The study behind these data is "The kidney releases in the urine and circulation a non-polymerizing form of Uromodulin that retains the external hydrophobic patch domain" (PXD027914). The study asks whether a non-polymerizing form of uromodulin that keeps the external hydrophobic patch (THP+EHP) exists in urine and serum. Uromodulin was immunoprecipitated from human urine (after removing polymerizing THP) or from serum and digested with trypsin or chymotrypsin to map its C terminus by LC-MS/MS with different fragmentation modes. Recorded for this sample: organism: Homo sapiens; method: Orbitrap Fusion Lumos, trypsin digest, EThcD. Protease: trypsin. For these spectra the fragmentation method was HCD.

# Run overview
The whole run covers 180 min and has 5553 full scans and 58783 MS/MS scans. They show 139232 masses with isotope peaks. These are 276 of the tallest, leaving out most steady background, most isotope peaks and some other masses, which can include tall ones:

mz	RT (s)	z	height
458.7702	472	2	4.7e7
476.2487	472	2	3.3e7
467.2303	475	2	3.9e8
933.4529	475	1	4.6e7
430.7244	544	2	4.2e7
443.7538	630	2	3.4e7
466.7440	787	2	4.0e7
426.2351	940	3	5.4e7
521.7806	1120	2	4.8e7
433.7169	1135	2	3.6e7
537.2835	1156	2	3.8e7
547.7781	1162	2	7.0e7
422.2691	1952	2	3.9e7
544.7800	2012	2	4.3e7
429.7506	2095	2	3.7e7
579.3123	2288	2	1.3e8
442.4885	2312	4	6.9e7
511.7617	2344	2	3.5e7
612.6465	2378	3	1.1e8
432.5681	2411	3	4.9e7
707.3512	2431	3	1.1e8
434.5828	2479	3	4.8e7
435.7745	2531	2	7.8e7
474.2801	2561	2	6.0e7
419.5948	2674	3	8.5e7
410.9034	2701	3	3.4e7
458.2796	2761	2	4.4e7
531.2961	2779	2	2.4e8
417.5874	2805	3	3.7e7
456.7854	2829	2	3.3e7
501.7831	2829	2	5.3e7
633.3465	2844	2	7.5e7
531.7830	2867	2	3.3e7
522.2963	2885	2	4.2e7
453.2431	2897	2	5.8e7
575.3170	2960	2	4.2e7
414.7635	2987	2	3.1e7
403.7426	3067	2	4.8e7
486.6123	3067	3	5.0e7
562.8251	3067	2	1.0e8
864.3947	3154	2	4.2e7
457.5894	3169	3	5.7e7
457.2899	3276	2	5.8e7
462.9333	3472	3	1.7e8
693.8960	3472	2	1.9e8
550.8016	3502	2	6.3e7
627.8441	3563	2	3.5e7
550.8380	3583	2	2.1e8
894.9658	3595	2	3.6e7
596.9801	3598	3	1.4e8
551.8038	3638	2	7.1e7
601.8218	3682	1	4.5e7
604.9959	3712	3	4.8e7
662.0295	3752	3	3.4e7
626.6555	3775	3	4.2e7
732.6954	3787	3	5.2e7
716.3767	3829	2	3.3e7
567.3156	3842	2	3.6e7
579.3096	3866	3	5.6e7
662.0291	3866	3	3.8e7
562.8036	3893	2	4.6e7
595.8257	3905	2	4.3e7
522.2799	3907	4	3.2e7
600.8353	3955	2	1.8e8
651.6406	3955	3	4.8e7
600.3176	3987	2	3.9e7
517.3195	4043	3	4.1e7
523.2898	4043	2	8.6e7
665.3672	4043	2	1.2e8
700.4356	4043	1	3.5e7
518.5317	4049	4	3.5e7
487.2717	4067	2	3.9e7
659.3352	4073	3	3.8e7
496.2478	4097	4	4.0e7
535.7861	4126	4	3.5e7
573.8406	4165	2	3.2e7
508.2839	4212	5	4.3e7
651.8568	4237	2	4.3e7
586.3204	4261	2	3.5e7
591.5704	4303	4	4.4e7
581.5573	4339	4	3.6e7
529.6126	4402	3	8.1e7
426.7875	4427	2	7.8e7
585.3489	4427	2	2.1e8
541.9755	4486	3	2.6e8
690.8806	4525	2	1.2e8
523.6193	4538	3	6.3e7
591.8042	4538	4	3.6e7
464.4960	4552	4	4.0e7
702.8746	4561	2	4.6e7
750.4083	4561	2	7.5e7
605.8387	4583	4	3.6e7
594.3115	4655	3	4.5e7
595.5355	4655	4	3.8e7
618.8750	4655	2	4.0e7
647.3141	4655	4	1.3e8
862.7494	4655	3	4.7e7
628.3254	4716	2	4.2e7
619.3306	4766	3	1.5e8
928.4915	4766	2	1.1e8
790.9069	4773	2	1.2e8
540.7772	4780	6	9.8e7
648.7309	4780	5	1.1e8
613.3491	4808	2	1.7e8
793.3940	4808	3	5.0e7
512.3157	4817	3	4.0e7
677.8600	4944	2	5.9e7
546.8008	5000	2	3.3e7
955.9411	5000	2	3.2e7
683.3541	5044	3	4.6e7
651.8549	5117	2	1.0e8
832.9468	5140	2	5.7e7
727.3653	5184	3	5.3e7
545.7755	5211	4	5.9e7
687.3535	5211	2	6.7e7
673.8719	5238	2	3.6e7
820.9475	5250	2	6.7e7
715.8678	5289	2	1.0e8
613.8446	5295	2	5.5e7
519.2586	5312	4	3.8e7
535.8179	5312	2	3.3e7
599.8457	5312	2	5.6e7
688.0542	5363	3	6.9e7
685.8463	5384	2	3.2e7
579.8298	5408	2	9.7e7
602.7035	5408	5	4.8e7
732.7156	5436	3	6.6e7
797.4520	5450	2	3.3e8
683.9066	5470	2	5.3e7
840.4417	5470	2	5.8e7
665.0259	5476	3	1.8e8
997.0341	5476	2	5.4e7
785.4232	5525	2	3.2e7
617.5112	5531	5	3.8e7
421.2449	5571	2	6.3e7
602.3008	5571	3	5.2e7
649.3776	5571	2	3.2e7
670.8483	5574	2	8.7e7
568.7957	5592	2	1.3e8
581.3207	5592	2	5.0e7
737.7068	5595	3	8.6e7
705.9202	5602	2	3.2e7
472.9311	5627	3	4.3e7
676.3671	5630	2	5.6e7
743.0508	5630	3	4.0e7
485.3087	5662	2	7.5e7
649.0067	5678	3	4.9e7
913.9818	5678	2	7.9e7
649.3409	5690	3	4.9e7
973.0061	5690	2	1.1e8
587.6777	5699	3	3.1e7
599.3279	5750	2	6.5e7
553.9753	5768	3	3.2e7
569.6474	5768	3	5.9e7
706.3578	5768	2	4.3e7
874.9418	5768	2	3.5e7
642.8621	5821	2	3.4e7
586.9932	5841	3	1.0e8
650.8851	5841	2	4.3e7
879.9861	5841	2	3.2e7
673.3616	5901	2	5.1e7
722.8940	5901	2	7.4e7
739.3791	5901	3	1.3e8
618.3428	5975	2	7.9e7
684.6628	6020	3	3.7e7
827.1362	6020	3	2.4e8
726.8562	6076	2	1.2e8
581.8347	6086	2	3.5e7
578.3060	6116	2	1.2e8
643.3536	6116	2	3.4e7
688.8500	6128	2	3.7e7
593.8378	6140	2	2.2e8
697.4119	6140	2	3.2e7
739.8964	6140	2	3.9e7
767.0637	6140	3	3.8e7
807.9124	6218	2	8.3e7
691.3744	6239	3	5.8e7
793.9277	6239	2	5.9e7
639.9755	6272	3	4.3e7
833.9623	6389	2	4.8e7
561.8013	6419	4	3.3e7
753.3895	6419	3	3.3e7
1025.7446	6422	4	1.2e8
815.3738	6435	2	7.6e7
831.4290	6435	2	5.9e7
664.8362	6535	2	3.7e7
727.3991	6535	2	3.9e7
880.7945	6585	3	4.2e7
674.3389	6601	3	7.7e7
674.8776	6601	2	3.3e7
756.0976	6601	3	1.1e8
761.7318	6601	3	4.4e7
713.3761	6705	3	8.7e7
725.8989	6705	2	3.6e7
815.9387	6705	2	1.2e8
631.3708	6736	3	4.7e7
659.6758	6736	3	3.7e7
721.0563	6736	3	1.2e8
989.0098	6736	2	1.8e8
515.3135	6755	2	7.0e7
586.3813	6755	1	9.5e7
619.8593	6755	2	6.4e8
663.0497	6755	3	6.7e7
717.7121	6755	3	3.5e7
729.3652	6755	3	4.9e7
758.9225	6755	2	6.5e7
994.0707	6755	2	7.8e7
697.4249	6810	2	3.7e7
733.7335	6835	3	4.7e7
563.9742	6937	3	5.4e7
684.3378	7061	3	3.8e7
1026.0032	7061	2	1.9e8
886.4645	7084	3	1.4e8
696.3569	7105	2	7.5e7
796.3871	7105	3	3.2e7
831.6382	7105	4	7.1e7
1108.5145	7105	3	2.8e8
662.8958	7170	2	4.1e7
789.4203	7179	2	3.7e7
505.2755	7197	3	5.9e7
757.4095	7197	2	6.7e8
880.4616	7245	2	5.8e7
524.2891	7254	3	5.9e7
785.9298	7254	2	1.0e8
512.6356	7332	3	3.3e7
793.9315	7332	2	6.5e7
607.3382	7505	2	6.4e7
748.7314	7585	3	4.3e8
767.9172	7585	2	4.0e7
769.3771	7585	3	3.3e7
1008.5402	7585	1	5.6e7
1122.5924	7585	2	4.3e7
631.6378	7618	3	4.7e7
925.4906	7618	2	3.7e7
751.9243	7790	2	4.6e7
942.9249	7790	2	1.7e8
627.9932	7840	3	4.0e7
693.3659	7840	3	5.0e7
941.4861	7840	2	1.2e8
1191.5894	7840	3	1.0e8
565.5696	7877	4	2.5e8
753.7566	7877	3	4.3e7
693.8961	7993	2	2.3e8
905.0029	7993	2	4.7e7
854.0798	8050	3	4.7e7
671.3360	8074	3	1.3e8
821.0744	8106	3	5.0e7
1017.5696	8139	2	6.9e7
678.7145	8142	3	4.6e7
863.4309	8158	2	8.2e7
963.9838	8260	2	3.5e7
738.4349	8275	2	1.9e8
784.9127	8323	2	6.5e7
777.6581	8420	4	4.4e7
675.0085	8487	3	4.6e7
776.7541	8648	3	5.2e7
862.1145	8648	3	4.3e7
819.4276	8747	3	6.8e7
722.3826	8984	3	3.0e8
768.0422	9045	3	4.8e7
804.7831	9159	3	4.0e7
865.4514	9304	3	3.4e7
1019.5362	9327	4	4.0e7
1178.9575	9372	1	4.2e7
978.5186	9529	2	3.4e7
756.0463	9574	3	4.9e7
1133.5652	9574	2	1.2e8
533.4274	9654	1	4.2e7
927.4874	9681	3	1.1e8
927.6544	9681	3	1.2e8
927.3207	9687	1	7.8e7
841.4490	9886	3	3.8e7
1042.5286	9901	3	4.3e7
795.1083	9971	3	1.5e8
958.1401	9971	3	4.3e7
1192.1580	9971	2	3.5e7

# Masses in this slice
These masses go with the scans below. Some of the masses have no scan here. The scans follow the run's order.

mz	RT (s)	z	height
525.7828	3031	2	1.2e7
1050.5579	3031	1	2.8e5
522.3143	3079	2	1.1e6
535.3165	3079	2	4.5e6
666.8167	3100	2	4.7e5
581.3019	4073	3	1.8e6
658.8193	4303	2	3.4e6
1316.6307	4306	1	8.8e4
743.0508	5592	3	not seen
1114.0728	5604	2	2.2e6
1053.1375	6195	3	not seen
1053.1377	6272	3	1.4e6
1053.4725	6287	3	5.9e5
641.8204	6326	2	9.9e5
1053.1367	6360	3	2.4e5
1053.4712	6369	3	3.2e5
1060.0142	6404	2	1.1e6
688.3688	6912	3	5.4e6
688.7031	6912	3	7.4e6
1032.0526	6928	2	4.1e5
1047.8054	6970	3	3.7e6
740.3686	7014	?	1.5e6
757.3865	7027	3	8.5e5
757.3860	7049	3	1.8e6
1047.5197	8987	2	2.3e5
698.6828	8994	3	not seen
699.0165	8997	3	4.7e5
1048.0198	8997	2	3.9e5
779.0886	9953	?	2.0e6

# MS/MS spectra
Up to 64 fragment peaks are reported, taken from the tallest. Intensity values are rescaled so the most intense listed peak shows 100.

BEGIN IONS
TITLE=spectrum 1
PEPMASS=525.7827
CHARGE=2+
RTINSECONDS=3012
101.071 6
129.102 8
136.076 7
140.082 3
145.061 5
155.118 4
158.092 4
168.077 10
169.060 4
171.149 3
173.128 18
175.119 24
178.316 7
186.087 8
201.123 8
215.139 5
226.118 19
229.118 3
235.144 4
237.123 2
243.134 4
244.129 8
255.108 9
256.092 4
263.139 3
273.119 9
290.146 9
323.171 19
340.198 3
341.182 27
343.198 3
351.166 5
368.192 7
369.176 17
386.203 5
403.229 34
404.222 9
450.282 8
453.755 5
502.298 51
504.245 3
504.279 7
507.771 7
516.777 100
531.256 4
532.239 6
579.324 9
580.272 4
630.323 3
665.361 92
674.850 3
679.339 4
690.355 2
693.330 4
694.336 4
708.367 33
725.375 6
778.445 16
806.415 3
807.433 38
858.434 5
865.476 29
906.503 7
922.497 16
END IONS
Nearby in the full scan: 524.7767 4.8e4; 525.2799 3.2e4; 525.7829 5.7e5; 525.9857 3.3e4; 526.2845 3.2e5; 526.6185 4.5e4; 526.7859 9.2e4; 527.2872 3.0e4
Likeliest peptide: QGSIYVLDR
Conf.: 95%
Could also be: nothing close
Peak assignments: 516.777: p-H2O++; 665.361: y5; 502.298: y4; 403.229: y3; 865.476: y7; 175.119: y1; 173.128: int(SI-CO); 369.176: b4-NH3; 922.497: y8; 778.445: y6; 168.077: b2-H2O; 273.119: b3; 255.108: b3-H2O; 290.146: y2; 186.087: b2; 201.123: int(SI); 368.192: b4-H2O; 136.076: immonium Y; 101.071: a1; 532.239: b5-NH3; 858.434: b8-H2O; 145.061: int(GS); 386.203: b4; 158.092: a2; 169.060: b2-NH3; 256.092: b3-NH3; 531.256: b5-H2O; 235.144: int(YV-CO); 630.323: b6-H2O; 229.118: int(LD); 263.139: int(YV)

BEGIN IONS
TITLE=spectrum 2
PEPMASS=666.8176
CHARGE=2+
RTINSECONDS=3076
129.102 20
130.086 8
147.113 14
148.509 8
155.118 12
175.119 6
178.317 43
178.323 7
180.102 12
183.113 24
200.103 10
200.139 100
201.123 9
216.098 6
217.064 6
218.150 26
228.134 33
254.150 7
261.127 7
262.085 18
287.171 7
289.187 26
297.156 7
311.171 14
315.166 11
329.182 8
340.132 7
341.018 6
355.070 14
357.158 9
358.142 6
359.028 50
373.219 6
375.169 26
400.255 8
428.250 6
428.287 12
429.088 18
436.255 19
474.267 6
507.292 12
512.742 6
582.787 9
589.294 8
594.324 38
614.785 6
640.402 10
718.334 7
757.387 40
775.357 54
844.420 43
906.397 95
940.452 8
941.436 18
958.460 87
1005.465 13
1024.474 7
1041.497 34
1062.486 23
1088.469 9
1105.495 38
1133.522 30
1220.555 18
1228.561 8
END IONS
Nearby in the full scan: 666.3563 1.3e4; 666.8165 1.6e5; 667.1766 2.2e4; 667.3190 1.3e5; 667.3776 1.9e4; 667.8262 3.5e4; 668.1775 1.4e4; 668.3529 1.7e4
Likeliest peptide: NLM[+15.9949]NSYSAFAAK
Conf.: 99%
Could also be: nothing close
Peak assignments: 200.139: a2; 958.460: y9; 844.420: y8; 757.387: y7; 594.324: y6; 1105.495: y10; 1041.497: y10-CH4SO; 228.134: b2; 375.169: b3; 218.150: y2; 289.187: y3; 129.102: y1-H2O; 436.255: y4; 941.436: y9-NH3; 262.085: int(M[+15.9949]N); 147.113: y1; 311.171: b3-CH4SO; 507.292: y5; 1088.469: y10-NH3; 357.158: b3-H2O; 201.123: y2-NH3; 130.086: y1-NH3; 940.452: y9-H2O; 261.127: int(LM[+15.9949]); 358.142: b3-NH3

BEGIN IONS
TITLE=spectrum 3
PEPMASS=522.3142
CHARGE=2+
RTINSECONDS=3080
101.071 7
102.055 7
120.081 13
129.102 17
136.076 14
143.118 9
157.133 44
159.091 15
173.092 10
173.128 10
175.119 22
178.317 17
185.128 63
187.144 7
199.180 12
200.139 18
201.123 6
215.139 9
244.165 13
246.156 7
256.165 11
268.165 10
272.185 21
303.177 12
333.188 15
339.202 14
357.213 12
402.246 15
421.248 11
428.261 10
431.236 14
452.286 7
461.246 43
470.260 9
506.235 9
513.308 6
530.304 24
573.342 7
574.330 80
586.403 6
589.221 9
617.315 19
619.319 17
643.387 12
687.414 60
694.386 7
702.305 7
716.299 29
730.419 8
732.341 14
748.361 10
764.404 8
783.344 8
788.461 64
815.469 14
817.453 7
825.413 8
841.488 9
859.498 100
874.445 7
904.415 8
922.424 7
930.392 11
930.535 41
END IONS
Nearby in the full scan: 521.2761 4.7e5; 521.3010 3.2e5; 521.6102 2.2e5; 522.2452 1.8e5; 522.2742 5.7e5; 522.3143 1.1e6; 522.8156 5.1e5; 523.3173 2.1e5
Likeliest peptide: LAATLLQSAR
Conf.: 99%
Could also be: nothing close
Peak assignments: 859.498: y8; 574.330: y5; 788.461: y7; 185.128: b2; 687.414: y6; 157.133: a2; 461.246: y4; 930.535: y9; 175.119: y1; 333.188: y3; 339.202: b4-H2O; 357.213: b4; 256.165: b3; 421.248: y8-H2O++; 173.092: int(AT); 841.488: y8-H2O; 215.139: int(TL); 101.071: immonium Q; 452.286: b5-H2O; 246.156: y2; 187.144: int(TL-CO); 513.308: p-H2O++
Probably mixed in: ARDYLESSLQVQR, 3+, precursor 522.27. Ions: 303.177: y2; 402.246: y3; 506.235: b4; 530.304: y4; 619.319: b5; 643.387: y5; 730.419: y6; 748.361: b6; 817.453: y7; 922.424: b8

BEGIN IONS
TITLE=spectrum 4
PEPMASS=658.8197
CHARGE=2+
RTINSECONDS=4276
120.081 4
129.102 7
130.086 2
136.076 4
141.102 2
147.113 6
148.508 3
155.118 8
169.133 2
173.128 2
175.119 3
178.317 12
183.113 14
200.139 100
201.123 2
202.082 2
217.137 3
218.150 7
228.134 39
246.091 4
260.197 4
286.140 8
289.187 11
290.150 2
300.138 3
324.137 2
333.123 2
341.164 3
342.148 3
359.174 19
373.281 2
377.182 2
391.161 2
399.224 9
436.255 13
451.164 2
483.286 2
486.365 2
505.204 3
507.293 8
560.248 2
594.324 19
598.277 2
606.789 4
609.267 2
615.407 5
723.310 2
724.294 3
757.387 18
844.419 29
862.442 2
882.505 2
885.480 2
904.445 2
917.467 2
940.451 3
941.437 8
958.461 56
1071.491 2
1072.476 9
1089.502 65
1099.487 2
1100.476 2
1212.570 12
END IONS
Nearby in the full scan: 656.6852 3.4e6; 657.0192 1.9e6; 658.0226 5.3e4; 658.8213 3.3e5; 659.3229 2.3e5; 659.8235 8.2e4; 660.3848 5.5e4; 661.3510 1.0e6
Compared with scan 2, the neutral mass is about 16.00 Da lighter. The peaks in common include scan 2's y2, y3, y4, y5, y6, y7, y8 and y9. Moved by the same mass: that scan's b3 to 359.174, y10 to 1089.502.
Likeliest peptide: NLMNSYSAFAAK
Conf.: 99%
Could also be: nothing close
Peak assignments: 200.139: a2; 1089.502: y10; 958.461: y9; 228.134: b2; 844.419: y8; 594.324: y6; 359.174: b3; 757.387: y7; 436.255: y4; 289.187: y3; 1072.476: y10-NH3; 941.437: y9-NH3; 507.293: y5; 218.150: y2; 129.102: y1-H2O; 147.113: y1; 246.091: int(MN); 136.076: immonium Y; 120.081: immonium F; 940.451: y9-H2O; 342.148: b3-NH3; 341.164: b3-H2O; 377.182: int(SAFA); 1099.487: b10; 1071.491: y10-H2O; 723.310: b6; 333.123: int(MNS); 201.123: y2-NH3; 290.150: int(AFA); 130.086: y1-NH3; 560.248: b5; 202.082: int(NS)

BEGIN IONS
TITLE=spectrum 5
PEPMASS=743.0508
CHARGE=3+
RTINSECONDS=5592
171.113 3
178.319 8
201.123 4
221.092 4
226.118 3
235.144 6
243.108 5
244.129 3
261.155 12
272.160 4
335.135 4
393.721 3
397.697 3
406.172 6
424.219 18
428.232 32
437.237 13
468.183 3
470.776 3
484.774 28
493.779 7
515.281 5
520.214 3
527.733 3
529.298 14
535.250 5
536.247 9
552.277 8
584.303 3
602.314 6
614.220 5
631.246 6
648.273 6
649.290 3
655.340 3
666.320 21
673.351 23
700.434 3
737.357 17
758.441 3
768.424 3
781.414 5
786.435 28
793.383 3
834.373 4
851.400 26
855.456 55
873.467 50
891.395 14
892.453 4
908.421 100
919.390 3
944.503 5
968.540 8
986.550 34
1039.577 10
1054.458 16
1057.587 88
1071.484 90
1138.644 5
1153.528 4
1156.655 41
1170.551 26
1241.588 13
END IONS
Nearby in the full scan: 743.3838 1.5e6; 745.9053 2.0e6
Likeliest peptide: KGDTLSAISLAVYGNANQYNK
Conf.: 99%
Could also be: nothing close
Peak assignments: 908.421: y8; 1071.484: y9; 1057.587: b11; 855.456: b9-H2O; 873.467: b9; 1156.655: b12; 986.550: b10; 428.232: b9-H2O++; 484.774: b10-H2O++; 786.435: b8; 851.400: y7; 1170.551: y10; 673.351: b7; 666.320: y5; 424.219: y3; 737.357: y6; 1054.458: y9-NH3; 891.395: y8-NH3; 529.298: b11++; 437.237: b9++; 1241.588: y11; 261.155: y2; 1039.577: b11-H2O; 536.247: y9++; 968.540: b10-H2O; 552.277: y4; 493.779: b10++; 602.314: b6; 406.172: int(NQY); 535.250: y4-NH3; 243.108: int(NQ); 1138.644: b12-H2O; 515.281: b5; 781.414: b16++; 272.160: int(LSA); 1153.528: y10-NH3; 834.373: y7-NH3; 201.123: int(LS); 335.135: int(YGN); 221.092: int(YG); 649.290: y5-NH3; 768.424: b8-H2O; 520.214: int(NQYN); 527.733: y9-NH3++; 393.721: b8++; 655.340: b7-H2O; 171.113: int(AV); 244.129: y2-NH3; 758.441: a8; 584.303: b6-H2O

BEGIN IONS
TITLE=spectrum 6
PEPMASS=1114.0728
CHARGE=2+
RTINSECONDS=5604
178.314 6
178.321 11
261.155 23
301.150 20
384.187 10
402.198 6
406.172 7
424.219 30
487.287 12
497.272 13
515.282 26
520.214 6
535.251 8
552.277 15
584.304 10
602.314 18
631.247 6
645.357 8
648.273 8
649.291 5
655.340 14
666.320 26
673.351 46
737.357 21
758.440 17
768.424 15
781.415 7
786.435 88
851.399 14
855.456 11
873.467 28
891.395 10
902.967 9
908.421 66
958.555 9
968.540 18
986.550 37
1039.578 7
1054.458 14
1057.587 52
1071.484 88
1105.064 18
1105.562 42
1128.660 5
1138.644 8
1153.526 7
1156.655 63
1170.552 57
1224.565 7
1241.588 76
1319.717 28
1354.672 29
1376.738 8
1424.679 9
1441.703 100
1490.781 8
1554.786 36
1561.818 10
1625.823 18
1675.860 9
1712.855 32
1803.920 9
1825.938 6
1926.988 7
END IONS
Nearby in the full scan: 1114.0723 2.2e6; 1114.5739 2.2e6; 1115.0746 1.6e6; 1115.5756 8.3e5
The same neutral mass as scan 5, in a different charge state and at about the same time. Shared peaks include scan 5's y4, y5, y6, y7, y8, y9, y10 and y11.
Likeliest peptide: KGDTLSAISLAVYGNANQYNK
Conf.: 99%
Could also be: nothing close
Peak assignments: 1441.703: y13; 786.435: b8; 1071.484: y9; 1241.588: y11; 908.421: y8; 1156.655: b12; 1170.552: y10; 1057.587: b11; 673.351: b7; 1105.562: p-NH3++; 986.550: b10; 1554.786: y14; 1712.855: y16; 424.219: y3; 1354.672: y12; 873.467: b9; 1319.717: b13; 515.282: b5; 666.320: y5; 261.155: y2; 737.357: y6; 301.150: b3; 1625.823: y15; 968.540: b10-H2O; 1105.064: p-H2O++; 602.314: b6; 758.440: a8; 768.424: b8-H2O; 552.277: y4; 851.399: y7; 1054.458: y9-NH3; 655.340: b7-H2O; 497.272: b5-H2O; 487.287: a5; 855.456: b9-H2O; 584.304: b6-H2O; 1561.818: b16; 384.187: b4-H2O; 891.395: y8-NH3; 1675.860: b17; 958.555: a10; 1803.920: b18; 1424.679: y13-NH3; 645.357: a7; 535.251: y4-NH3; 1376.738: b14; 1138.644: b12-H2O; 1490.781: b15; 781.415: b16++; 1039.578: b11-H2O; 1224.565: y11-NH3; 406.172: int(NQY); 1926.988: y18; 1153.526: y10-NH3; 1825.938: y17; 520.214: int(NQYN); 402.198: b4; 1128.660: a12; 649.291: y5-NH3

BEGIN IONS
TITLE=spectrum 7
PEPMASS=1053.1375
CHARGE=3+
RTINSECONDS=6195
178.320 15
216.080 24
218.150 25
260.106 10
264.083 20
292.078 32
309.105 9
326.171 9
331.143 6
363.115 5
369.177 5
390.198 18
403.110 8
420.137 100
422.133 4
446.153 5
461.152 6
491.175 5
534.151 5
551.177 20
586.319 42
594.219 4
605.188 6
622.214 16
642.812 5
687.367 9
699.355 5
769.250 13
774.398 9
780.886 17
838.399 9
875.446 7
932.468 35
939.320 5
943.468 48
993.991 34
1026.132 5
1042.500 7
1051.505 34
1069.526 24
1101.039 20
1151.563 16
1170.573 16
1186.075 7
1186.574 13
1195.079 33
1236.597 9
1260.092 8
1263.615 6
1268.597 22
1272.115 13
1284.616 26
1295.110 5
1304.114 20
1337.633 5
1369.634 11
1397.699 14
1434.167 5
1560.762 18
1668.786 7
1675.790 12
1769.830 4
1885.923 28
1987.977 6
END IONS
Likeliest peptide: C[+57.0215]MQMAM[+15.9949]STVDTPIDYLNTHGTSTPVGDAK
Conf.: 99%
Could also be: nothing close
Peak assignments: 420.137: b3; 943.468: y18++; 586.319: y6; 932.468: y10; 993.991: y19++; 1051.505: y20++; 1195.079: y23++; 292.078: b2; 1885.923: y18; 1284.616: y13; 218.150: y2; 1069.526: y11; 1268.597: y24++; 1101.039: y21++; 1304.114: y25++; 264.083: a2; 551.177: b4; 1560.762: y15; 390.198: y4; 780.886: y15++; 622.214: b5; 1170.573: y12; 1151.563: y22++; 1397.699: y14; 1272.115: y25-CH4SO++; 769.250: b6; 1186.574: y23-NH3++; 1675.790: y16; 1369.634: y26++; 260.106: int(MQ); 326.171: int(PID); 774.398: y8; 838.399: y16++; 687.367: y7; 1236.597: y24-CH4SO++; 403.110: b3-NH3; 1260.092: y24-NH3++; 1186.075: y23-H2O++; 875.446: y9; 1042.500: y20-H2O++; 605.188: b5-NH3; 331.143: int(QMA); 534.151: b4-NH3; 1337.633: y26-CH4SO++; 699.355: y14++; 1295.110: y25-H2O++; 369.177: int(PVGD); 642.812: y13++; 939.320: b8-H2O; 594.219: a5

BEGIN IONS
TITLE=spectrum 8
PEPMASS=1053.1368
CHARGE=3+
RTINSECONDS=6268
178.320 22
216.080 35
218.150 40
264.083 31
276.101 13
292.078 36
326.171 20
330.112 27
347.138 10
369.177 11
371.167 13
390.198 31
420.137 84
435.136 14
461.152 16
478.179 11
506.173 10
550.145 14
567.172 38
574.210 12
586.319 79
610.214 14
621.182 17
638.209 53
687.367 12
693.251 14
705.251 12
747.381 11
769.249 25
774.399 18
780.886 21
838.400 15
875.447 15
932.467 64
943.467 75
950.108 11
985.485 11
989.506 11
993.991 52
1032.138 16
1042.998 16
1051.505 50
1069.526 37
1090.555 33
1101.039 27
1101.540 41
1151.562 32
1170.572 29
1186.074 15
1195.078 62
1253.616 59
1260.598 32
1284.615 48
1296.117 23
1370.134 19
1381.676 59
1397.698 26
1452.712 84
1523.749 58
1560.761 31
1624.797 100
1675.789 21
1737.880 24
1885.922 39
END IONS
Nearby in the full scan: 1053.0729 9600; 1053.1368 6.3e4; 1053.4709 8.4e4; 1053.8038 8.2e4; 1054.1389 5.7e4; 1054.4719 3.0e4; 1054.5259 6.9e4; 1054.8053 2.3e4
Same precursor as scan 7. A modification may sit on another residue here, which would move the fragments between the two sites. Shared peaks include that scan's y16++, y18, y18++, y19++, y20++, y21++, y22++ and y23++.
Likeliest peptide: C[+57.0215]MQM[+15.9949]AMSTVDTPIDYLNTHGTSTPVGDAK
Conf.: 99%
Could also be: nothing close
Peak assignments: 420.137: b3; 586.319: y6; 943.467: y18++; 932.467: y10; 1195.078: y23++; 638.209: b5; 993.991: y19++; 1051.505: y20++; 1284.615: y13; 1101.540: y21++ isotope; 218.150: y2; 1885.922: y18; 567.172: b4; 1069.526: y11; 292.078: b2; 1260.598: y24++; 1151.562: y22++; 1560.761: y15; 390.198: y4; 264.083: a2; 1170.572: y12; 1101.039: y21++; 1397.698: y14; 769.249: b6; 1296.117: y25++; 780.886: y15++; 1675.789: y16; 326.171: int(PID); 774.399: y8; 621.182: b5-NH3; 1042.998: y20-NH3++; 875.447: y9; 838.400: y16++; 1186.074: y23-H2O++; 610.214: a5; 550.145: b4-NH3; 276.101: int(QM[+15.9949]); 687.367: y7; 574.210: b5-CH4SO; 705.251: b6-CH4SO; 369.177: int(PVGD); 478.179: int(MQM[+15.9949]A); 985.485: y19-NH3++; 347.138: int(QM[+15.9949]A)

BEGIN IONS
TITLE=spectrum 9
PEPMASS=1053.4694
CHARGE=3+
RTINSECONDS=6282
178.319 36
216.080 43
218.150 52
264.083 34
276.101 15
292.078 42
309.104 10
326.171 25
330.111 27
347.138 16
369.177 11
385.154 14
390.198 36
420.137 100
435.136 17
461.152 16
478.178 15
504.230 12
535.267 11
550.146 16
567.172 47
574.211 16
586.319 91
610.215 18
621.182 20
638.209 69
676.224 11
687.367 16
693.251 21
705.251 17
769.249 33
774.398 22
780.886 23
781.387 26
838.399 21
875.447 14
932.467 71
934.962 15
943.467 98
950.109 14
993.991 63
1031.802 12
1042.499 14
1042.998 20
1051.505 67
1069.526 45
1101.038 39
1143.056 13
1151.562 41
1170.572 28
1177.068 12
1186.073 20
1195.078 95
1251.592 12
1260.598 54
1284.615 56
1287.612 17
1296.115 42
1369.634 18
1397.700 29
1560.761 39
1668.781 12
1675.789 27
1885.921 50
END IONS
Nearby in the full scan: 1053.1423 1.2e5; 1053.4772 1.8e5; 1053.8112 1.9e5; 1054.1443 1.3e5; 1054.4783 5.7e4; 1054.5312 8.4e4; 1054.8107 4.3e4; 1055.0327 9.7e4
Likeliest peptide: C[+57.0215]MQM[+15.9949]AMSTVDTPIDYLNTHGTSTPVGDAK isolated at M+1
Conf.: 99%
Could also be: nothing close
Peak assignments: 420.137: b3; 943.467: y18++; 1195.078: y23++; 586.319: y6; 932.467: y10; 638.209: b5; 1051.505: y20++; 993.991: y19++; 1284.615: y13; 1260.598: y24++; 218.150: y2; 1885.921: y18; 567.172: b4; 1069.526: y11; 292.078: b2; 1296.115: y25++; 1151.562: y22++; 1101.038: y21++; 1560.761: y15; 390.198: y4; 264.083: a2; 769.249: b6; 1397.700: y14; 1170.572: y12; 1675.789: y16; 781.387: y15++ isotope; 326.171: int(PID); 780.886: y15++; 774.398: y8; 838.399: y16++; 1042.998: y20-NH3++; 1186.073: y23-H2O++; 621.182: b5-NH3; 610.215: a5; 1369.634: y26++; 1287.612: y25-NH3++; 705.251: b6-CH4SO; 550.146: b4-NH3; 687.367: y7; 347.138: int(QM[+15.9949]A); 574.211: b5-CH4SO; 934.962: y18-NH3++; 276.101: int(QM[+15.9949]); 478.178: int(MQM[+15.9949]A); 1042.499: y20-H2O++; 875.447: y9; 1143.056: y22-NH3++; 1251.592: y24-H2O++; 1031.802: p-CH4SO+++; 369.177: int(PVGD); 535.267: y11++

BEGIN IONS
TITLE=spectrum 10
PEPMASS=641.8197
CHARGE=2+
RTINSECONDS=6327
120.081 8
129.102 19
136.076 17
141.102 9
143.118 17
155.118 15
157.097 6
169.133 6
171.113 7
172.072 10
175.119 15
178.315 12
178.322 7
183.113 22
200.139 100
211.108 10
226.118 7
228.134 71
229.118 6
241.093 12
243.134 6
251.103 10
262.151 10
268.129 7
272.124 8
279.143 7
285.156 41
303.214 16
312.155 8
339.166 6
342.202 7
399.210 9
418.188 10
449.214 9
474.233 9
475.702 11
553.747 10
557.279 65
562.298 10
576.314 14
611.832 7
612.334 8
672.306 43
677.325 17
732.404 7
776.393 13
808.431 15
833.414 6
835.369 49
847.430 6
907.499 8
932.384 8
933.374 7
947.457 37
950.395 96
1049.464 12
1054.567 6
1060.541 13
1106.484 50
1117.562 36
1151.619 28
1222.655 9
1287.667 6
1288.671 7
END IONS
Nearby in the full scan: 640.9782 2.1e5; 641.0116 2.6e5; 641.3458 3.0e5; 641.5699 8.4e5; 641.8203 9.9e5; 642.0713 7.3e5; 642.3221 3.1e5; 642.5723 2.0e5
Likeliest peptide: no reliable match
Some peaks fit a peptide that may have been co-isolated: NLGLPVDHIDVGGGLGVDYDGTHSR, 4+, precursor 641.57. Ions: 175.119: y1; 228.134: b2; 262.151: y2; 285.156: b3; 399.210: y3; 557.279: y5; 672.306: y6; 835.369: y7; 950.395: y8; 1049.464: y9; 1106.484: y10; 1287.667: b13

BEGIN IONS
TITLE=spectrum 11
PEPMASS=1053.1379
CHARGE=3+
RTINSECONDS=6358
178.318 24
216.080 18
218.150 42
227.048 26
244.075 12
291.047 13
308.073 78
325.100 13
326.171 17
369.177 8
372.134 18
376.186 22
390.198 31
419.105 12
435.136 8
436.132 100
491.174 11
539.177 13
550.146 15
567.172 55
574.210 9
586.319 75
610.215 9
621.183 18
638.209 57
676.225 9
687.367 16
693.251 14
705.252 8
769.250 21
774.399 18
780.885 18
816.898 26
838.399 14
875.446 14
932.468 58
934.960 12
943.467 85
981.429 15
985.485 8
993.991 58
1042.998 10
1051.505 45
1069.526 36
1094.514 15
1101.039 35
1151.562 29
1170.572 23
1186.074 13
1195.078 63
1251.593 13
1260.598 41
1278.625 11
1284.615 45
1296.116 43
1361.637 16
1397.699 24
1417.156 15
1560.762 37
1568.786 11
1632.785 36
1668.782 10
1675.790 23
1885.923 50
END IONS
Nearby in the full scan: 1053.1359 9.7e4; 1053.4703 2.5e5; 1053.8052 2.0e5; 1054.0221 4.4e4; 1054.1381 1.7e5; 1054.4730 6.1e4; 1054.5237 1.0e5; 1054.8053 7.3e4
The same precursor as scan 7, but 3 min later. A modification may sit on another residue here, which would move the fragments between the two sites. Shared peaks include scan 7's y16++, y18, y18++, y19++, y20++, y21++, y22++ and y23++.
Likeliest peptide: C[+57.0215]M[+15.9949]QMAMSTVDTPIDYLNTHGTSTPVGDAK
Conf.: 99%
Could also be: nothing close
Peak assignments: 436.132: b3; 943.467: y18++; 308.073: b2; 586.319: y6; 1195.078: y23++; 993.991: y19++; 932.468: y10; 638.209: b5; 567.172: b4; 1885.923: y18; 1284.615: y13; 1051.505: y20++; 1296.116: y25++; 218.150: y2; 1260.598: y24++; 1560.762: y15; 1069.526: y11; 1101.039: y21++; 390.198: y4; 1151.562: y22++; 1397.699: y14; 1170.572: y12; 1675.790: y16; 769.250: b6; 372.134: b3-CH4SO; 774.399: y8; 621.183: b5-NH3; 780.885: y15++; 326.171: int(PID); 687.367: y7; 1361.637: y26++; 550.146: b4-NH3; 1417.156: y27-NH3++; 838.399: y16++; 875.446: y9; 539.177: a4; 1186.074: y23-H2O++; 1251.593: y24-H2O++; 934.960: y18-NH3++; 419.105: b3-NH3; 244.075: b2-CH4SO; 1042.998: y20-NH3++; 574.210: b5-CH4SO; 610.215: a5; 369.177: int(PVGD); 705.252: b6-CH4SO; 985.485: y19-NH3++

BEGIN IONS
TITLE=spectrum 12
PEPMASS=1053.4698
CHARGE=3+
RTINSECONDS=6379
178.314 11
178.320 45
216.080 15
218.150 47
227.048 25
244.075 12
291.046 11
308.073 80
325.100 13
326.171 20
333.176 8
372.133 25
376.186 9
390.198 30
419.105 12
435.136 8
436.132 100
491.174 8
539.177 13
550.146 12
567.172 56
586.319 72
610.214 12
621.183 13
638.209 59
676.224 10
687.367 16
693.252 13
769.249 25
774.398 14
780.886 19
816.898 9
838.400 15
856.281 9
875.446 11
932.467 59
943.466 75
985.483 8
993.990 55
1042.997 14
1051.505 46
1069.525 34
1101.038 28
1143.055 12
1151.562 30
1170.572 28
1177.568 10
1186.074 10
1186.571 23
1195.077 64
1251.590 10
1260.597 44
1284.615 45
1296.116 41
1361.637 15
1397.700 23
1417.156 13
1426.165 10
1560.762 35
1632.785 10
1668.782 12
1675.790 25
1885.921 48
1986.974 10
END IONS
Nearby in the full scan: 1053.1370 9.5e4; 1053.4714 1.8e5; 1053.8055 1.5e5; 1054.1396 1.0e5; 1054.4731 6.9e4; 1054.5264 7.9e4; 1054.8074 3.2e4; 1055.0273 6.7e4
Likeliest peptide: C[+57.0215]M[+15.9949]QMAMSTVDTPIDYLNTHGTSTPVGDAK isolated at M+1
Conf.: 99%
Could also be: nothing close
Peak assignments: 436.132: b3; 308.073: b2; 943.466: y18++; 586.319: y6; 1195.077: y23++; 932.467: y10; 638.209: b5; 567.172: b4; 993.990: y19++; 1885.921: y18; 218.150: y2; 1051.505: y20++; 1284.615: y13; 1260.597: y24++; 1296.116: y25++; 1560.762: y15; 1069.525: y11; 1151.562: y22++; 390.198: y4; 1101.038: y21++; 1170.572: y12; 769.249: b6; 1675.790: y16; 372.133: b3-CH4SO; 1186.571: y23-NH3++; 1397.700: y14; 326.171: int(PID); 780.886: y15++; 687.367: y7; 838.400: y16++; 1361.637: y26++; 1042.997: y20-NH3++; 774.398: y8; 621.183: b5-NH3; 1417.156: y27-NH3++; 539.177: a4; 419.105: b3-NH3; 550.146: b4-NH3; 1143.055: y22-NH3++; 244.075: b2-CH4SO; 610.214: a5; 875.446: y9; 1986.974: y19; 1186.074: y23-H2O++; 1251.590: y24-H2O++; 856.281: b7; 985.483: y19-NH3++; 333.176: y3

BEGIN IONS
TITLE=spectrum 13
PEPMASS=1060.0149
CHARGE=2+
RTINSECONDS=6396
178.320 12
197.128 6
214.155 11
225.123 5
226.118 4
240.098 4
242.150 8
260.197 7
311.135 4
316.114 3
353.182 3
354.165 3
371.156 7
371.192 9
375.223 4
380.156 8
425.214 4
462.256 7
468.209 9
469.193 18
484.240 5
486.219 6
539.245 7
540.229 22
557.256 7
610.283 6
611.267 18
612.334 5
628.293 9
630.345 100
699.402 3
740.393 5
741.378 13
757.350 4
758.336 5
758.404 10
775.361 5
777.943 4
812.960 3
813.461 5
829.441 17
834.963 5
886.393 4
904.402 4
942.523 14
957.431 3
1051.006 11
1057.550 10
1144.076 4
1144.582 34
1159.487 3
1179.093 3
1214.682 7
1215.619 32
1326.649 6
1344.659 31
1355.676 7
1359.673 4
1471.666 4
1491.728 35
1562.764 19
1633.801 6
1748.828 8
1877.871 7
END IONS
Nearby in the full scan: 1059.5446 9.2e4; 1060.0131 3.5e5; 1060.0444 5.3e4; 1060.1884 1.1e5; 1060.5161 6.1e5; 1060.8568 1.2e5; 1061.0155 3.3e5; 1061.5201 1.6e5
Likeliest peptide: QLEDAAFEASDLAQPASDLK
Conf.: 99%
Could also be: nothing close
Peak assignments: 630.345: y6; 1491.728: y14; 1144.582: y11; 1215.619: y12; 1344.659: y13; 540.229: b5-NH3; 1562.764: y15; 611.267: b6-NH3; 469.193: b4-NH3; 829.441: y8; 942.523: y9; 741.378: y7-NH3; 1051.006: p-H2O++; 214.155: a2; 1057.550: y10; 758.404: y7; 628.293: b6; 468.209: b4-H2O; 371.192: b3; 242.150: b2; 1748.828: y17; 557.256: b5; 462.256: y4; 371.156: int(PASD); 1877.871: y18; 260.197: y2; 539.245: b5-H2O; 1633.801: y16; 610.283: b6-H2O; 1326.649: y13-H2O; 486.219: b4; 740.393: y7-H2O; 775.361: b7; 758.336: b7-NH3; 484.240: int(PASDL); 225.123: b2-NH3; 612.334: y6-H2O; 375.223: y3; 757.350: b7-H2O; 886.393: b8-H2O; 1471.666: b14-H2O; 904.402: b8; 226.118: int(QP); 353.182: b3-H2O; 354.165: b3-NH3; 1159.487: b11-H2O; 316.114: int(EDA); 957.431: b9-H2O

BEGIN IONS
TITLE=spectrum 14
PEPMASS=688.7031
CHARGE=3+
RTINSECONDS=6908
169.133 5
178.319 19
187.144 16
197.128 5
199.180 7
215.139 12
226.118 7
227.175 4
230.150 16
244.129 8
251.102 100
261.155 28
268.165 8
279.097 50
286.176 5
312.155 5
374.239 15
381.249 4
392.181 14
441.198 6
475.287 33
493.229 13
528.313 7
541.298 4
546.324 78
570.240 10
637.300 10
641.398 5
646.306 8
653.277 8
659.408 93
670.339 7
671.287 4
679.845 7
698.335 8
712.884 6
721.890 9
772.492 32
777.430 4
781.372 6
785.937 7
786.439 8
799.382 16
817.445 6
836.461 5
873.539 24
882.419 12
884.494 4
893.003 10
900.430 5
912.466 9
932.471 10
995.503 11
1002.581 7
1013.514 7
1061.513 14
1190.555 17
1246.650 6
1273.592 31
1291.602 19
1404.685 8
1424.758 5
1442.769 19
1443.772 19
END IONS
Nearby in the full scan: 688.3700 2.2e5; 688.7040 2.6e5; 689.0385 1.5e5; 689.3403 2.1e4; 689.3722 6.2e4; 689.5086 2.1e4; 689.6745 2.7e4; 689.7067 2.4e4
Likeliest peptide: DYLTKPVDEETLIATLNK isolated at M+1
Conf.: 99%
Could also be: nothing close
Peak assignments: 251.102: a2; 659.408: y6; 546.324: y5; 279.097: b2; 475.287: y4; 772.492: y7; 1273.592: b11-H2O; 261.155: y2; 873.539: y8; 1443.772: y13 isotope; 1442.769: y13; 1291.602: b11; 1190.555: b10; 230.150: int(TK); 187.144: int(LT-CO); 374.239: y3; 1061.513: b9; 392.181: b3; 493.229: b4; 215.139: int(LT); 893.003: y16++; 637.300: b11-H2O++; 570.240: int(PVDEE); 932.471: b8; 721.890: y13++; 268.165: int(IAT-H2O); 1404.685: b12; 786.439: y14++ isotope; 244.129: y2-NH3; 646.306: b11++; 785.937: y14++; 528.313: y5-H2O; 1002.581: y9; 199.180: int(LI-CO); 817.445: b7; 441.198: int(PVDE); 1246.650: y11; 712.884: y13-H2O++; 169.133: int(PV-CO); 1424.758: y13-H2O; 836.461: y15++; 286.176: int(IAT); 641.398: y6-H2O; 312.155: int(PVD); 197.128: int(PV); 884.494: y16-NH3++; 671.287: int(PVDEET); 777.430: y14-NH3++; 227.175: int(LI)

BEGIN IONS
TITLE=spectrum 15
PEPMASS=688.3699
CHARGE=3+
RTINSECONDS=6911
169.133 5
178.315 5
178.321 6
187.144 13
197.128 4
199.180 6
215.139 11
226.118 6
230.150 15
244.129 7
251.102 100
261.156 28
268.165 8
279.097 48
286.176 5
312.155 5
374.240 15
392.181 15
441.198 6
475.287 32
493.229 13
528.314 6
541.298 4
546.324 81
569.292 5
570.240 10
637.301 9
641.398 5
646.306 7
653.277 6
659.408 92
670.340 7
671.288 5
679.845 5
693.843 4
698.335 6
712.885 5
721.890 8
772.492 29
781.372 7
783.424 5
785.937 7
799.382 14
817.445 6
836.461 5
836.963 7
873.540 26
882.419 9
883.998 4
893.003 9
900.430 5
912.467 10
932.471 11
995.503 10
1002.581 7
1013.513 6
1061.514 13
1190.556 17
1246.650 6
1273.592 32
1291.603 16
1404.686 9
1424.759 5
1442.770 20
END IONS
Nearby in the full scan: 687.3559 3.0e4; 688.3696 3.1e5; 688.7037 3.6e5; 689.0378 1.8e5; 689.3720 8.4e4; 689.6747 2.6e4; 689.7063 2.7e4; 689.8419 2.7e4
Likeliest peptide: DYLTKPVDEETLIATLNK
Conf.: 99%
Could also be: nothing close
Peak assignments: 251.102: a2; 659.408: y6; 546.324: y5; 279.097: b2; 475.287: y4; 1273.592: b11-H2O; 772.492: y7; 261.156: y2; 873.540: y8; 1442.770: y13; 1190.556: b10; 1291.603: b11; 374.240: y3; 230.150: int(TK); 392.181: b3; 493.229: b4; 187.144: int(LT-CO); 1061.514: b9; 215.139: int(LT); 932.471: b8; 570.240: int(PVDEE); 637.301: b11-H2O++; 893.003: y16++; 1404.686: b12; 268.165: int(IAT-H2O); 721.890: y13++; 646.306: b11++; 1002.581: y9; 785.937: y14++; 244.129: y2-NH3; 836.963: y15++ isotope; 528.314: y5-H2O; 1246.650: y11; 441.198: int(PVDE); 817.445: b7; 1424.759: y13-H2O; 836.461: y15++; 712.885: y13-H2O++; 671.288: int(PVDEET); 312.155: int(PVD); 169.133: int(PV-CO); 641.398: y6-H2O; 286.176: int(IAT); 197.128: int(PV); 693.843: b12-H2O++; 883.998: y16-H2O++

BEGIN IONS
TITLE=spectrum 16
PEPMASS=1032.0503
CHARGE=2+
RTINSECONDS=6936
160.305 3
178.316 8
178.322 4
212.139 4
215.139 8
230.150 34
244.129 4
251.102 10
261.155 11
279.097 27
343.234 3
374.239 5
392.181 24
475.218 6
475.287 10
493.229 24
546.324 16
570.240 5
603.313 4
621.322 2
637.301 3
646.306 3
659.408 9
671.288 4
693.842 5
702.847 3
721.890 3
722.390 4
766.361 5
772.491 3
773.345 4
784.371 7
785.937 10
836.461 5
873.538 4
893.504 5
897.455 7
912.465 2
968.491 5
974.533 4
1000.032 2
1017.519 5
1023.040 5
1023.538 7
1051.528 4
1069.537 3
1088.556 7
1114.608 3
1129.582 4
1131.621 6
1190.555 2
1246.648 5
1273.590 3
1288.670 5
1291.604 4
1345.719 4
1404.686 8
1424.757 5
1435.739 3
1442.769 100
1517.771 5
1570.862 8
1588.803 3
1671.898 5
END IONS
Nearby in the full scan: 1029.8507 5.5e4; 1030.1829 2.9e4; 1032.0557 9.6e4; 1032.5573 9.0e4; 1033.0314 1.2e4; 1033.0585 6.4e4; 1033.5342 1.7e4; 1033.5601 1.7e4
Same neutral mass as scan 15, in a different charge state and at about the same time. Recurring here: that scan's y6, y7, y8, y11, y13, y13++, y14++ and y15++.
Likeliest peptide: DYLTKPVDEETLIATLNK
Conf.: 99%
Could also be: nothing close
Peak assignments: 1442.769: y13; 230.150: int(TK); 279.097: b2; 493.229: b4; 392.181: b3; 546.324: y5; 261.155: y2; 251.102: a2; 475.287: y4; 785.937: y14++; 659.408: y6; 1404.686: b12; 1570.862: y14; 215.139: int(LT); 1023.538: p-NH3++; 1131.621: y10; 475.218: b4-H2O; 374.239: y3; 1424.757: y13-H2O; 1246.648: y11; 693.842: b12-H2O++; 1517.771: b13; 836.461: y15++; 570.240: int(PVDEE); 1023.040: p-H2O++; 212.139: int(TK-H2O); 1291.604: b11; 722.390: y13++ isotope; 873.538: y8; 671.288: int(PVDEET); 603.313: b5-H2O; 1345.719: y12; 244.129: y2-NH3; 974.533: y17++; 343.234: int(LTK); 721.890: y13++; 702.847: b12++; 646.306: b11++; 637.301: b11-H2O++; 1588.803: b14; 1273.590: b11-H2O; 772.491: y7; 621.322: b5; 1190.555: b10

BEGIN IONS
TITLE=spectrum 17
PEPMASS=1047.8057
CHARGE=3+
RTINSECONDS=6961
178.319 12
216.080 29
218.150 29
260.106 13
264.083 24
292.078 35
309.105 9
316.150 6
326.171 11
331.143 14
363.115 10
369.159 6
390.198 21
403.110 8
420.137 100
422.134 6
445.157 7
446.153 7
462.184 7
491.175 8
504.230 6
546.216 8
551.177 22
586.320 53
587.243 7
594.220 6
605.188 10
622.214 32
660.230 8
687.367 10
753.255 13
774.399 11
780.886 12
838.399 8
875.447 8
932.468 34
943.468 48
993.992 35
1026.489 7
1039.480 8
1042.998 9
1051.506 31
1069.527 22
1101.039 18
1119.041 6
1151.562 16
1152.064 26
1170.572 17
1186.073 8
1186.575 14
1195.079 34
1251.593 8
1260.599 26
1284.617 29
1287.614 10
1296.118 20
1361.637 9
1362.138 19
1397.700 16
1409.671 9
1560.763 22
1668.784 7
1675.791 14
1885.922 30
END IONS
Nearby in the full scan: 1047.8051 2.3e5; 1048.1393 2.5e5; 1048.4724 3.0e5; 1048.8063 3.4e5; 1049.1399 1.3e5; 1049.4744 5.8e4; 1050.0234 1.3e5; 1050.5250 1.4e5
Relative to scan 8, the neutral mass is about 15.99 Da lighter. Shared peaks include that scan's y18++, y19++, y20++, y21++, y22++, y23++, y24++ and y25++. Shifted by that mass: scan 8's b4 to 551.177, b5 to 622.214, b6 to 753.255.
Likeliest peptide: C[+57.0215]MQMAMSTVDTPIDYLNTHGTSTPVGDAK
Conf.: 99%
Could also be: nothing close
Peak assignments: 420.137: b3; 586.320: y6; 943.468: y18++; 292.078: b2; 993.992: y19++; 1195.079: y23++; 932.468: y10; 622.214: b5; 1051.506: y20++; 1885.922: y18; 1284.617: y13; 218.150: y2; 1152.064: y22++ isotope; 1260.599: y24++; 264.083: a2; 551.177: b4; 1069.527: y11; 1560.763: y15; 390.198: y4; 1296.118: y25++; 1362.138: y26++ isotope; 1101.039: y21++; 1170.572: y12; 1397.700: y14; 1151.562: y22++; 331.143: int(QMA); 1186.575: y23-NH3++; 1675.791: y16; 260.106: int(MQ); 753.255: b6; 780.886: y15++; 774.399: y8; 326.171: int(PID); 1287.614: y25-NH3++; 687.367: y7; 605.188: b5-NH3; 1042.998: y20-NH3++; 1361.637: y26++; 403.110: b3-NH3; 875.447: y9; 838.399: y16++; 1251.593: y24-H2O++; 1186.073: y23-H2O++; 462.184: int(MQMA); 594.220: a5; 316.150: y3-NH3

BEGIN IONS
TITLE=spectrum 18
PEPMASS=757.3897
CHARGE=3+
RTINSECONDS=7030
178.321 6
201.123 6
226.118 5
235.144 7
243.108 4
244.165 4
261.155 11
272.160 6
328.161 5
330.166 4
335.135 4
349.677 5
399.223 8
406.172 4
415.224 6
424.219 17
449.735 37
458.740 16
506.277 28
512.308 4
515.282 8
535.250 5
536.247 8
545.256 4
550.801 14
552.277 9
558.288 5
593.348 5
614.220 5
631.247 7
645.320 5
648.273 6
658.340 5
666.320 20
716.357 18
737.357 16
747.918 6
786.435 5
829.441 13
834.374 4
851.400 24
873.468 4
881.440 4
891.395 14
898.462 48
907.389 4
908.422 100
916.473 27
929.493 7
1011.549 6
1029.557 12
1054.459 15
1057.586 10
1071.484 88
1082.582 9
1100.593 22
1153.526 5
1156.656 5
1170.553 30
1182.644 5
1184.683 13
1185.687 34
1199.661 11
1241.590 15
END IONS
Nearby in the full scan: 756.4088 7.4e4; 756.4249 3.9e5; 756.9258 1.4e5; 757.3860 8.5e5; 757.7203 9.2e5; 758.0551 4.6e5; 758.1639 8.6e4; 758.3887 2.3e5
Against scan 6, the neutral mass is about 43.02 Da heavier. The peaks in common include scan 6's y4, y5, y6, y7, y8, y9, y10 and y11. Moved by the same mass: scan 6's b5 to 558.288, b6 to 645.320, b7 to 716.357, b8 to 829.441, b9 to 916.473.
Likeliest peptide: [+43.0058]-KGDTLSAISLAVYGNANQYNK
Conf.: 80%
Could also be: nothing close
Peak assignments: 908.422: y8; 1071.484: y9; 898.462: b9-H2O; 449.735: b9-H2O++; 1170.553: y10; 506.277: b10-H2O++; 916.473: b9; 851.400: y7; 1100.593: b11; 666.320: y5; 716.357: b7; 424.219: y3; 458.740: b9++; 737.357: y6; 1054.459: y9-NH3; 1241.590: y11; 550.801: b11++; 891.395: y8-NH3; 829.441: b8; 1029.557: b10; 261.155: y2; 1199.661: b12; 1082.582: b11-H2O; 552.277: y4; 515.282: b10++; 536.247: y9++; 415.224: b8++; 201.123: int(LS); 1011.549: b10-H2O; 272.160: int(LSA); 349.677: b7-H2O++; 535.250: y4-NH3; 558.288: b5; 645.320: b6; 1182.644: b12-NH3; 1153.526: y10-NH3; 330.166: int(DTL); 243.108: int(NQ); 834.374: y7-NH3; 406.172: int(NQY); 335.135: int(YGN)

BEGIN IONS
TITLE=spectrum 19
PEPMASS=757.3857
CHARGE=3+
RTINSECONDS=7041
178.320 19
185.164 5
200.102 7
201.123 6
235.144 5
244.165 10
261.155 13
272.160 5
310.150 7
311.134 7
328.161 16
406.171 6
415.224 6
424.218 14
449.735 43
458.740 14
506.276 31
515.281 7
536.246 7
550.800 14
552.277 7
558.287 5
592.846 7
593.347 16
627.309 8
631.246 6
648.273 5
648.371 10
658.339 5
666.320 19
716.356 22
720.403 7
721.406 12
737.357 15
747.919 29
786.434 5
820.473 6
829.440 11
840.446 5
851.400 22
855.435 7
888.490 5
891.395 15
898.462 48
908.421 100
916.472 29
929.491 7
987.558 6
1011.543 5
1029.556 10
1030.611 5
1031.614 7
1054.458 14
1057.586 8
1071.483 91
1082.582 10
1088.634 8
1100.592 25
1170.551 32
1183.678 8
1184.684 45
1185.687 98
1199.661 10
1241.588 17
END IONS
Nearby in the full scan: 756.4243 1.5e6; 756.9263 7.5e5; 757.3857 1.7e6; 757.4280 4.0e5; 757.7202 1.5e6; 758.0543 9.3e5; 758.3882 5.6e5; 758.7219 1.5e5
Against scan 6, the neutral mass is about 43.00 Da heavier. Recurring here: scan 6's y4, y5, y6, y7, y8, y9, y10 and y11. Moved by the same mass: that scan's b5 to 558.287, b7 to 716.356, b8 to 829.440, b9 to 916.472, b10 to 1029.556.
Likeliest peptide: [+43.0058]-KGDTLSAISLAVYGNANQYNK
Conf.: 75%
Could also be: nothing close
Peak assignments: 908.421: y8; 1071.483: y9; 898.462: b9-H2O; 449.735: b9-H2O++; 1170.551: y10; 506.276: b10-H2O++; 916.472: b9; 1100.592: b11; 851.400: y7; 716.356: b7; 666.320: y5; 1241.588: y11; 737.357: y6; 891.395: y8-NH3; 458.740: b9++; 424.218: y3; 550.800: b11++; 1054.458: y9-NH3; 261.155: y2; 829.440: b8; 1029.556: b10; 1082.582: b11-H2O; 1199.661: b12; 627.309: b6-H2O; 515.281: b10++; 552.277: y4; 536.246: y9++; 201.123: int(LS); 406.171: int(NQY); 415.224: b8++; 1011.543: b10-H2O; 272.160: int(LSA); 558.287: b5

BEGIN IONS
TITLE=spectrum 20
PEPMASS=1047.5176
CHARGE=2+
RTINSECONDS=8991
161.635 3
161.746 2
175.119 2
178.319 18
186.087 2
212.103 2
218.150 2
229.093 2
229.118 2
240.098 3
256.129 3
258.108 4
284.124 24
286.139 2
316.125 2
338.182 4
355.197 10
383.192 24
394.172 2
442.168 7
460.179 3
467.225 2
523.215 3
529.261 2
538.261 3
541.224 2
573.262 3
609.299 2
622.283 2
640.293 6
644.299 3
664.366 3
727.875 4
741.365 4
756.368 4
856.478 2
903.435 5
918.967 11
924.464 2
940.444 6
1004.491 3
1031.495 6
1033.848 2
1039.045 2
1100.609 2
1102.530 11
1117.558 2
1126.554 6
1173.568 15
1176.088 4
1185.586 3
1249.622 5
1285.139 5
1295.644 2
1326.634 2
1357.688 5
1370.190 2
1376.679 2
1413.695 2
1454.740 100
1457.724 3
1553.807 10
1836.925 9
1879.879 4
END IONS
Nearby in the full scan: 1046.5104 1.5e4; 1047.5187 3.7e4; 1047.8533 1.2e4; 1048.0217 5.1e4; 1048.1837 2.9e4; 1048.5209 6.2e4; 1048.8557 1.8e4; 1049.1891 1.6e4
Likeliest peptide: EQPGEVPALAAQFFAAEYR
Conf.: 99%
Could also be: nothing close
Peak assignments: 1454.740: y13; 284.124: int(PGE); 383.192: int(PGEV); 1173.568: y10; 918.967: y17++; 1102.530: y9; 1553.807: y14; 1836.925: y17; 640.293: b6; 1031.495: y8; 903.435: y7; 1357.688: y12; 338.182: y2; 727.875: y13++; 756.368: y6; 258.108: b2; 523.215: b5-H2O; 240.098: b2-H2O; 538.261: y4; 175.119: y1; 622.283: b6-H2O; 541.224: b5; 609.299: y5; 229.118: int(EV); 467.225: y3; 286.139: int(GEV); 394.172: b4-H2O

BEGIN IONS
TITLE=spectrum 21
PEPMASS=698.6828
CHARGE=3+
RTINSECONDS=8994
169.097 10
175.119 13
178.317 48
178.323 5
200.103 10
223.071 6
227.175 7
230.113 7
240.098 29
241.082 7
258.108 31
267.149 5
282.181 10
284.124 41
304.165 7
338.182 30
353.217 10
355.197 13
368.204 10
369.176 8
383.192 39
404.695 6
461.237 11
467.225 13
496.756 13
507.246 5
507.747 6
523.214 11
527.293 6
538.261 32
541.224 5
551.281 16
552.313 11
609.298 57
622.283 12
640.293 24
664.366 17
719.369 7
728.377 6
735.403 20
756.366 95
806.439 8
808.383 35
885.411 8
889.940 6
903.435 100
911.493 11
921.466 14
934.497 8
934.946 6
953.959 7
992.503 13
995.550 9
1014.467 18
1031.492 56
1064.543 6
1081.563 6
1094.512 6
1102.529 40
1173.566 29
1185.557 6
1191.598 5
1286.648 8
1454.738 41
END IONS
The same neutral mass as scan 20, in a different charge state and at about the same time. Shared peaks include scan 20's y4, y5, y6, y7, y8, y9, y10 and y13.
Likeliest peptide: EQPGEVPALAAQFFAAEYR
Conf.: 99%
Could also be: nothing close
Peak assignments: 903.435: y7; 756.366: y6; 609.298: y5; 1031.492: y8; 1454.738: y13; 284.124: int(PGE); 1102.529: y9; 383.192: int(PGEV); 808.383: b8; 538.261: y4; 258.108: b2; 338.182: y2; 240.098: b2-H2O; 1173.566: y10; 640.293: b6; 1014.467: y8-NH3; 551.281: int(PGEVPA); 921.466: b9; 992.503: b10; 175.119: y1; 467.225: y3; 622.283: b6-H2O; 523.214: b5-H2O; 552.313: int(PALAAQ); 200.103: int(AQ); 353.217: int(PALA); 282.181: int(PAL); 169.097: int(PA); 1286.648: y11; 241.082: b2-NH3; 230.113: a2; 507.747: y8-H2O++ isotope; 507.246: y8-H2O++; 1191.598: b12; 541.224: b5

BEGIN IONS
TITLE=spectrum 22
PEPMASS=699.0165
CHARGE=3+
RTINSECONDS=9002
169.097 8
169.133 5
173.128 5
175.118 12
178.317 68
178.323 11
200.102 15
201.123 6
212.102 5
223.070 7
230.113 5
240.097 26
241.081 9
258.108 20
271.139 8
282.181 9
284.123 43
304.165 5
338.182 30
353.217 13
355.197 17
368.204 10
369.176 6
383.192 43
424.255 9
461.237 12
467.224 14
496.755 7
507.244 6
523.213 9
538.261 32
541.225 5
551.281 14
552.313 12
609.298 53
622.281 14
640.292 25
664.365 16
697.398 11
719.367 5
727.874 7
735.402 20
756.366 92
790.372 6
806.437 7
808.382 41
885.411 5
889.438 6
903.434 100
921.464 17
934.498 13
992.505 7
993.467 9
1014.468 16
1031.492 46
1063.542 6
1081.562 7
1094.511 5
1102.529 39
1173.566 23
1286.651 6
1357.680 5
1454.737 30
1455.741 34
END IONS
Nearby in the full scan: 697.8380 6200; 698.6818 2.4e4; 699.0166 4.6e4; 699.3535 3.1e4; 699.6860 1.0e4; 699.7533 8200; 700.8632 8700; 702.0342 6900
Likeliest peptide: EQPGEVPALAAQFFAAEYR isolated at M+1
Conf.: 99%
Could also be: nothing close
Peak assignments: 903.434: y7; 756.366: y6; 609.298: y5; 1031.492: y8; 284.123: int(PGE); 383.192: int(PGEV); 808.382: b8; 1102.529: y9; 1455.741: y13 isotope; 538.261: y4; 1454.737: y13; 338.182: y2; 240.097: b2-H2O; 640.292: b6; 1173.566: y10; 258.108: b2; 921.464: b9; 1014.468: y8-NH3; 200.102: int(AQ); 622.281: b6-H2O; 467.224: y3; 551.281: int(PGEVPA); 353.217: int(PALA); 552.313: int(PALAAQ); 175.118: y1; 424.255: int(PALAA); 523.213: b5-H2O; 241.081: b2-NH3; 282.181: int(PAL); 169.097: int(PA); 271.139: int(AAQ); 992.505: b10; 727.874: y13++; 1063.542: b11; 507.244: y8-H2O++; 790.372: b8-H2O; 1286.651: y11; 719.367: y13-NH3++; 541.225: b5; 1357.680: y12; 230.113: a2

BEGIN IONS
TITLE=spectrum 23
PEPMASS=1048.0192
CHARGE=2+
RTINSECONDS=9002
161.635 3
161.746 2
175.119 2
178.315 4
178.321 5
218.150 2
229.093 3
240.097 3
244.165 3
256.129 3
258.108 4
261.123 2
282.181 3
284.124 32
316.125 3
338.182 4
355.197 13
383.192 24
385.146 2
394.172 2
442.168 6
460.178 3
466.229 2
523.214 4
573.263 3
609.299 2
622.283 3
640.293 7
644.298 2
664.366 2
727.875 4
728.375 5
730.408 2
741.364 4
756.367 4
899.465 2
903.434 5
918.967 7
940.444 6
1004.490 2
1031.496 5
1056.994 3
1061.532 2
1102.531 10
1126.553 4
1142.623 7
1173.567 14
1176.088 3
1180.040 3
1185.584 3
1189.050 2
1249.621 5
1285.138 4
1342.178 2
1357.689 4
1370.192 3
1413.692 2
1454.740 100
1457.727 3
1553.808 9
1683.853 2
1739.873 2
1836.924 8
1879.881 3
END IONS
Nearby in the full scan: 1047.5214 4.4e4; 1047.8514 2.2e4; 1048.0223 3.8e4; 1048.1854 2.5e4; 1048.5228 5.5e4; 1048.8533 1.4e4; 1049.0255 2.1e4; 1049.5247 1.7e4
Likeliest peptide: EQPGEVPALAAQFFAAEYR isolated at M+1
Conf.: 99%
Could also be: nothing close
Peak assignments: 1454.740: y13; 284.124: int(PGE); 383.192: int(PGEV); 1173.567: y10; 1102.531: y9; 1553.808: y14; 1836.924: y17; 918.967: y17++; 640.293: b6; 1031.496: y8; 903.434: y7; 728.375: y13++ isotope; 258.108: b2; 338.182: y2; 727.875: y13++; 756.367: y6; 523.214: b5-H2O; 1357.689: y12; 622.283: b6-H2O; 282.181: int(PAL); 240.097: b2-H2O; 1739.873: y16; 394.172: b4-H2O; 175.119: y1; 609.299: y5

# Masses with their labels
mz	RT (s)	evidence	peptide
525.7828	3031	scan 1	QGSIYVLDR
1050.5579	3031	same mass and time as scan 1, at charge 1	QGSIYVLDR
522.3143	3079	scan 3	LAATLLQSAR
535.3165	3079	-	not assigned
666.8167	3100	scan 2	NLM[+15.9949]NSYSAFAAK
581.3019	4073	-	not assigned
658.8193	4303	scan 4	NLMNSYSAFAAK
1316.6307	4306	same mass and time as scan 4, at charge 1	NLMNSYSAFAAK
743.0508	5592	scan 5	KGDTLSAISLAVYGNANQYNK
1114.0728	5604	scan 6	KGDTLSAISLAVYGNANQYNK
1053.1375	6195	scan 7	C[+57.0215]MQMAM[+15.9949]STVDTPIDYLNTHGTSTPVGDAK
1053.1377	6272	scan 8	C[+57.0215]MQM[+15.9949]AMSTVDTPIDYLNTHGTSTPVGDAK
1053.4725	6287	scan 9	C[+57.0215]MQM[+15.9949]AMSTVDTPIDYLNTHGTSTPVGDAK isolated at M+1
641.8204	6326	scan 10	not assigned
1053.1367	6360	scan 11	C[+57.0215]M[+15.9949]QMAMSTVDTPIDYLNTHGTSTPVGDAK
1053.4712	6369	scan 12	C[+57.0215]M[+15.9949]QMAMSTVDTPIDYLNTHGTSTPVGDAK isolated at M+1
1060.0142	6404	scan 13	QLEDAAFEASDLAQPASDLK
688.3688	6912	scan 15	DYLTKPVDEETLIATLNK
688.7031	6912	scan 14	DYLTKPVDEETLIATLNK isolated at M+1
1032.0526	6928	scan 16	DYLTKPVDEETLIATLNK
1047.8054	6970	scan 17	C[+57.0215]MQMAMSTVDTPIDYLNTHGTSTPVGDAK
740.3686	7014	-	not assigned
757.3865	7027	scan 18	[+43.0058]-KGDTLSAISLAVYGNANQYNK (uncertain)
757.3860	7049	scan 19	[+43.0058]-KGDTLSAISLAVYGNANQYNK (uncertain)
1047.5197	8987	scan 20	EQPGEVPALAAQFFAAEYR
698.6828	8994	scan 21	EQPGEVPALAAQFFAAEYR
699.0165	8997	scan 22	EQPGEVPALAAQFFAAEYR isolated at M+1
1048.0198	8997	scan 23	EQPGEVPALAAQFFAAEYR isolated at M+1
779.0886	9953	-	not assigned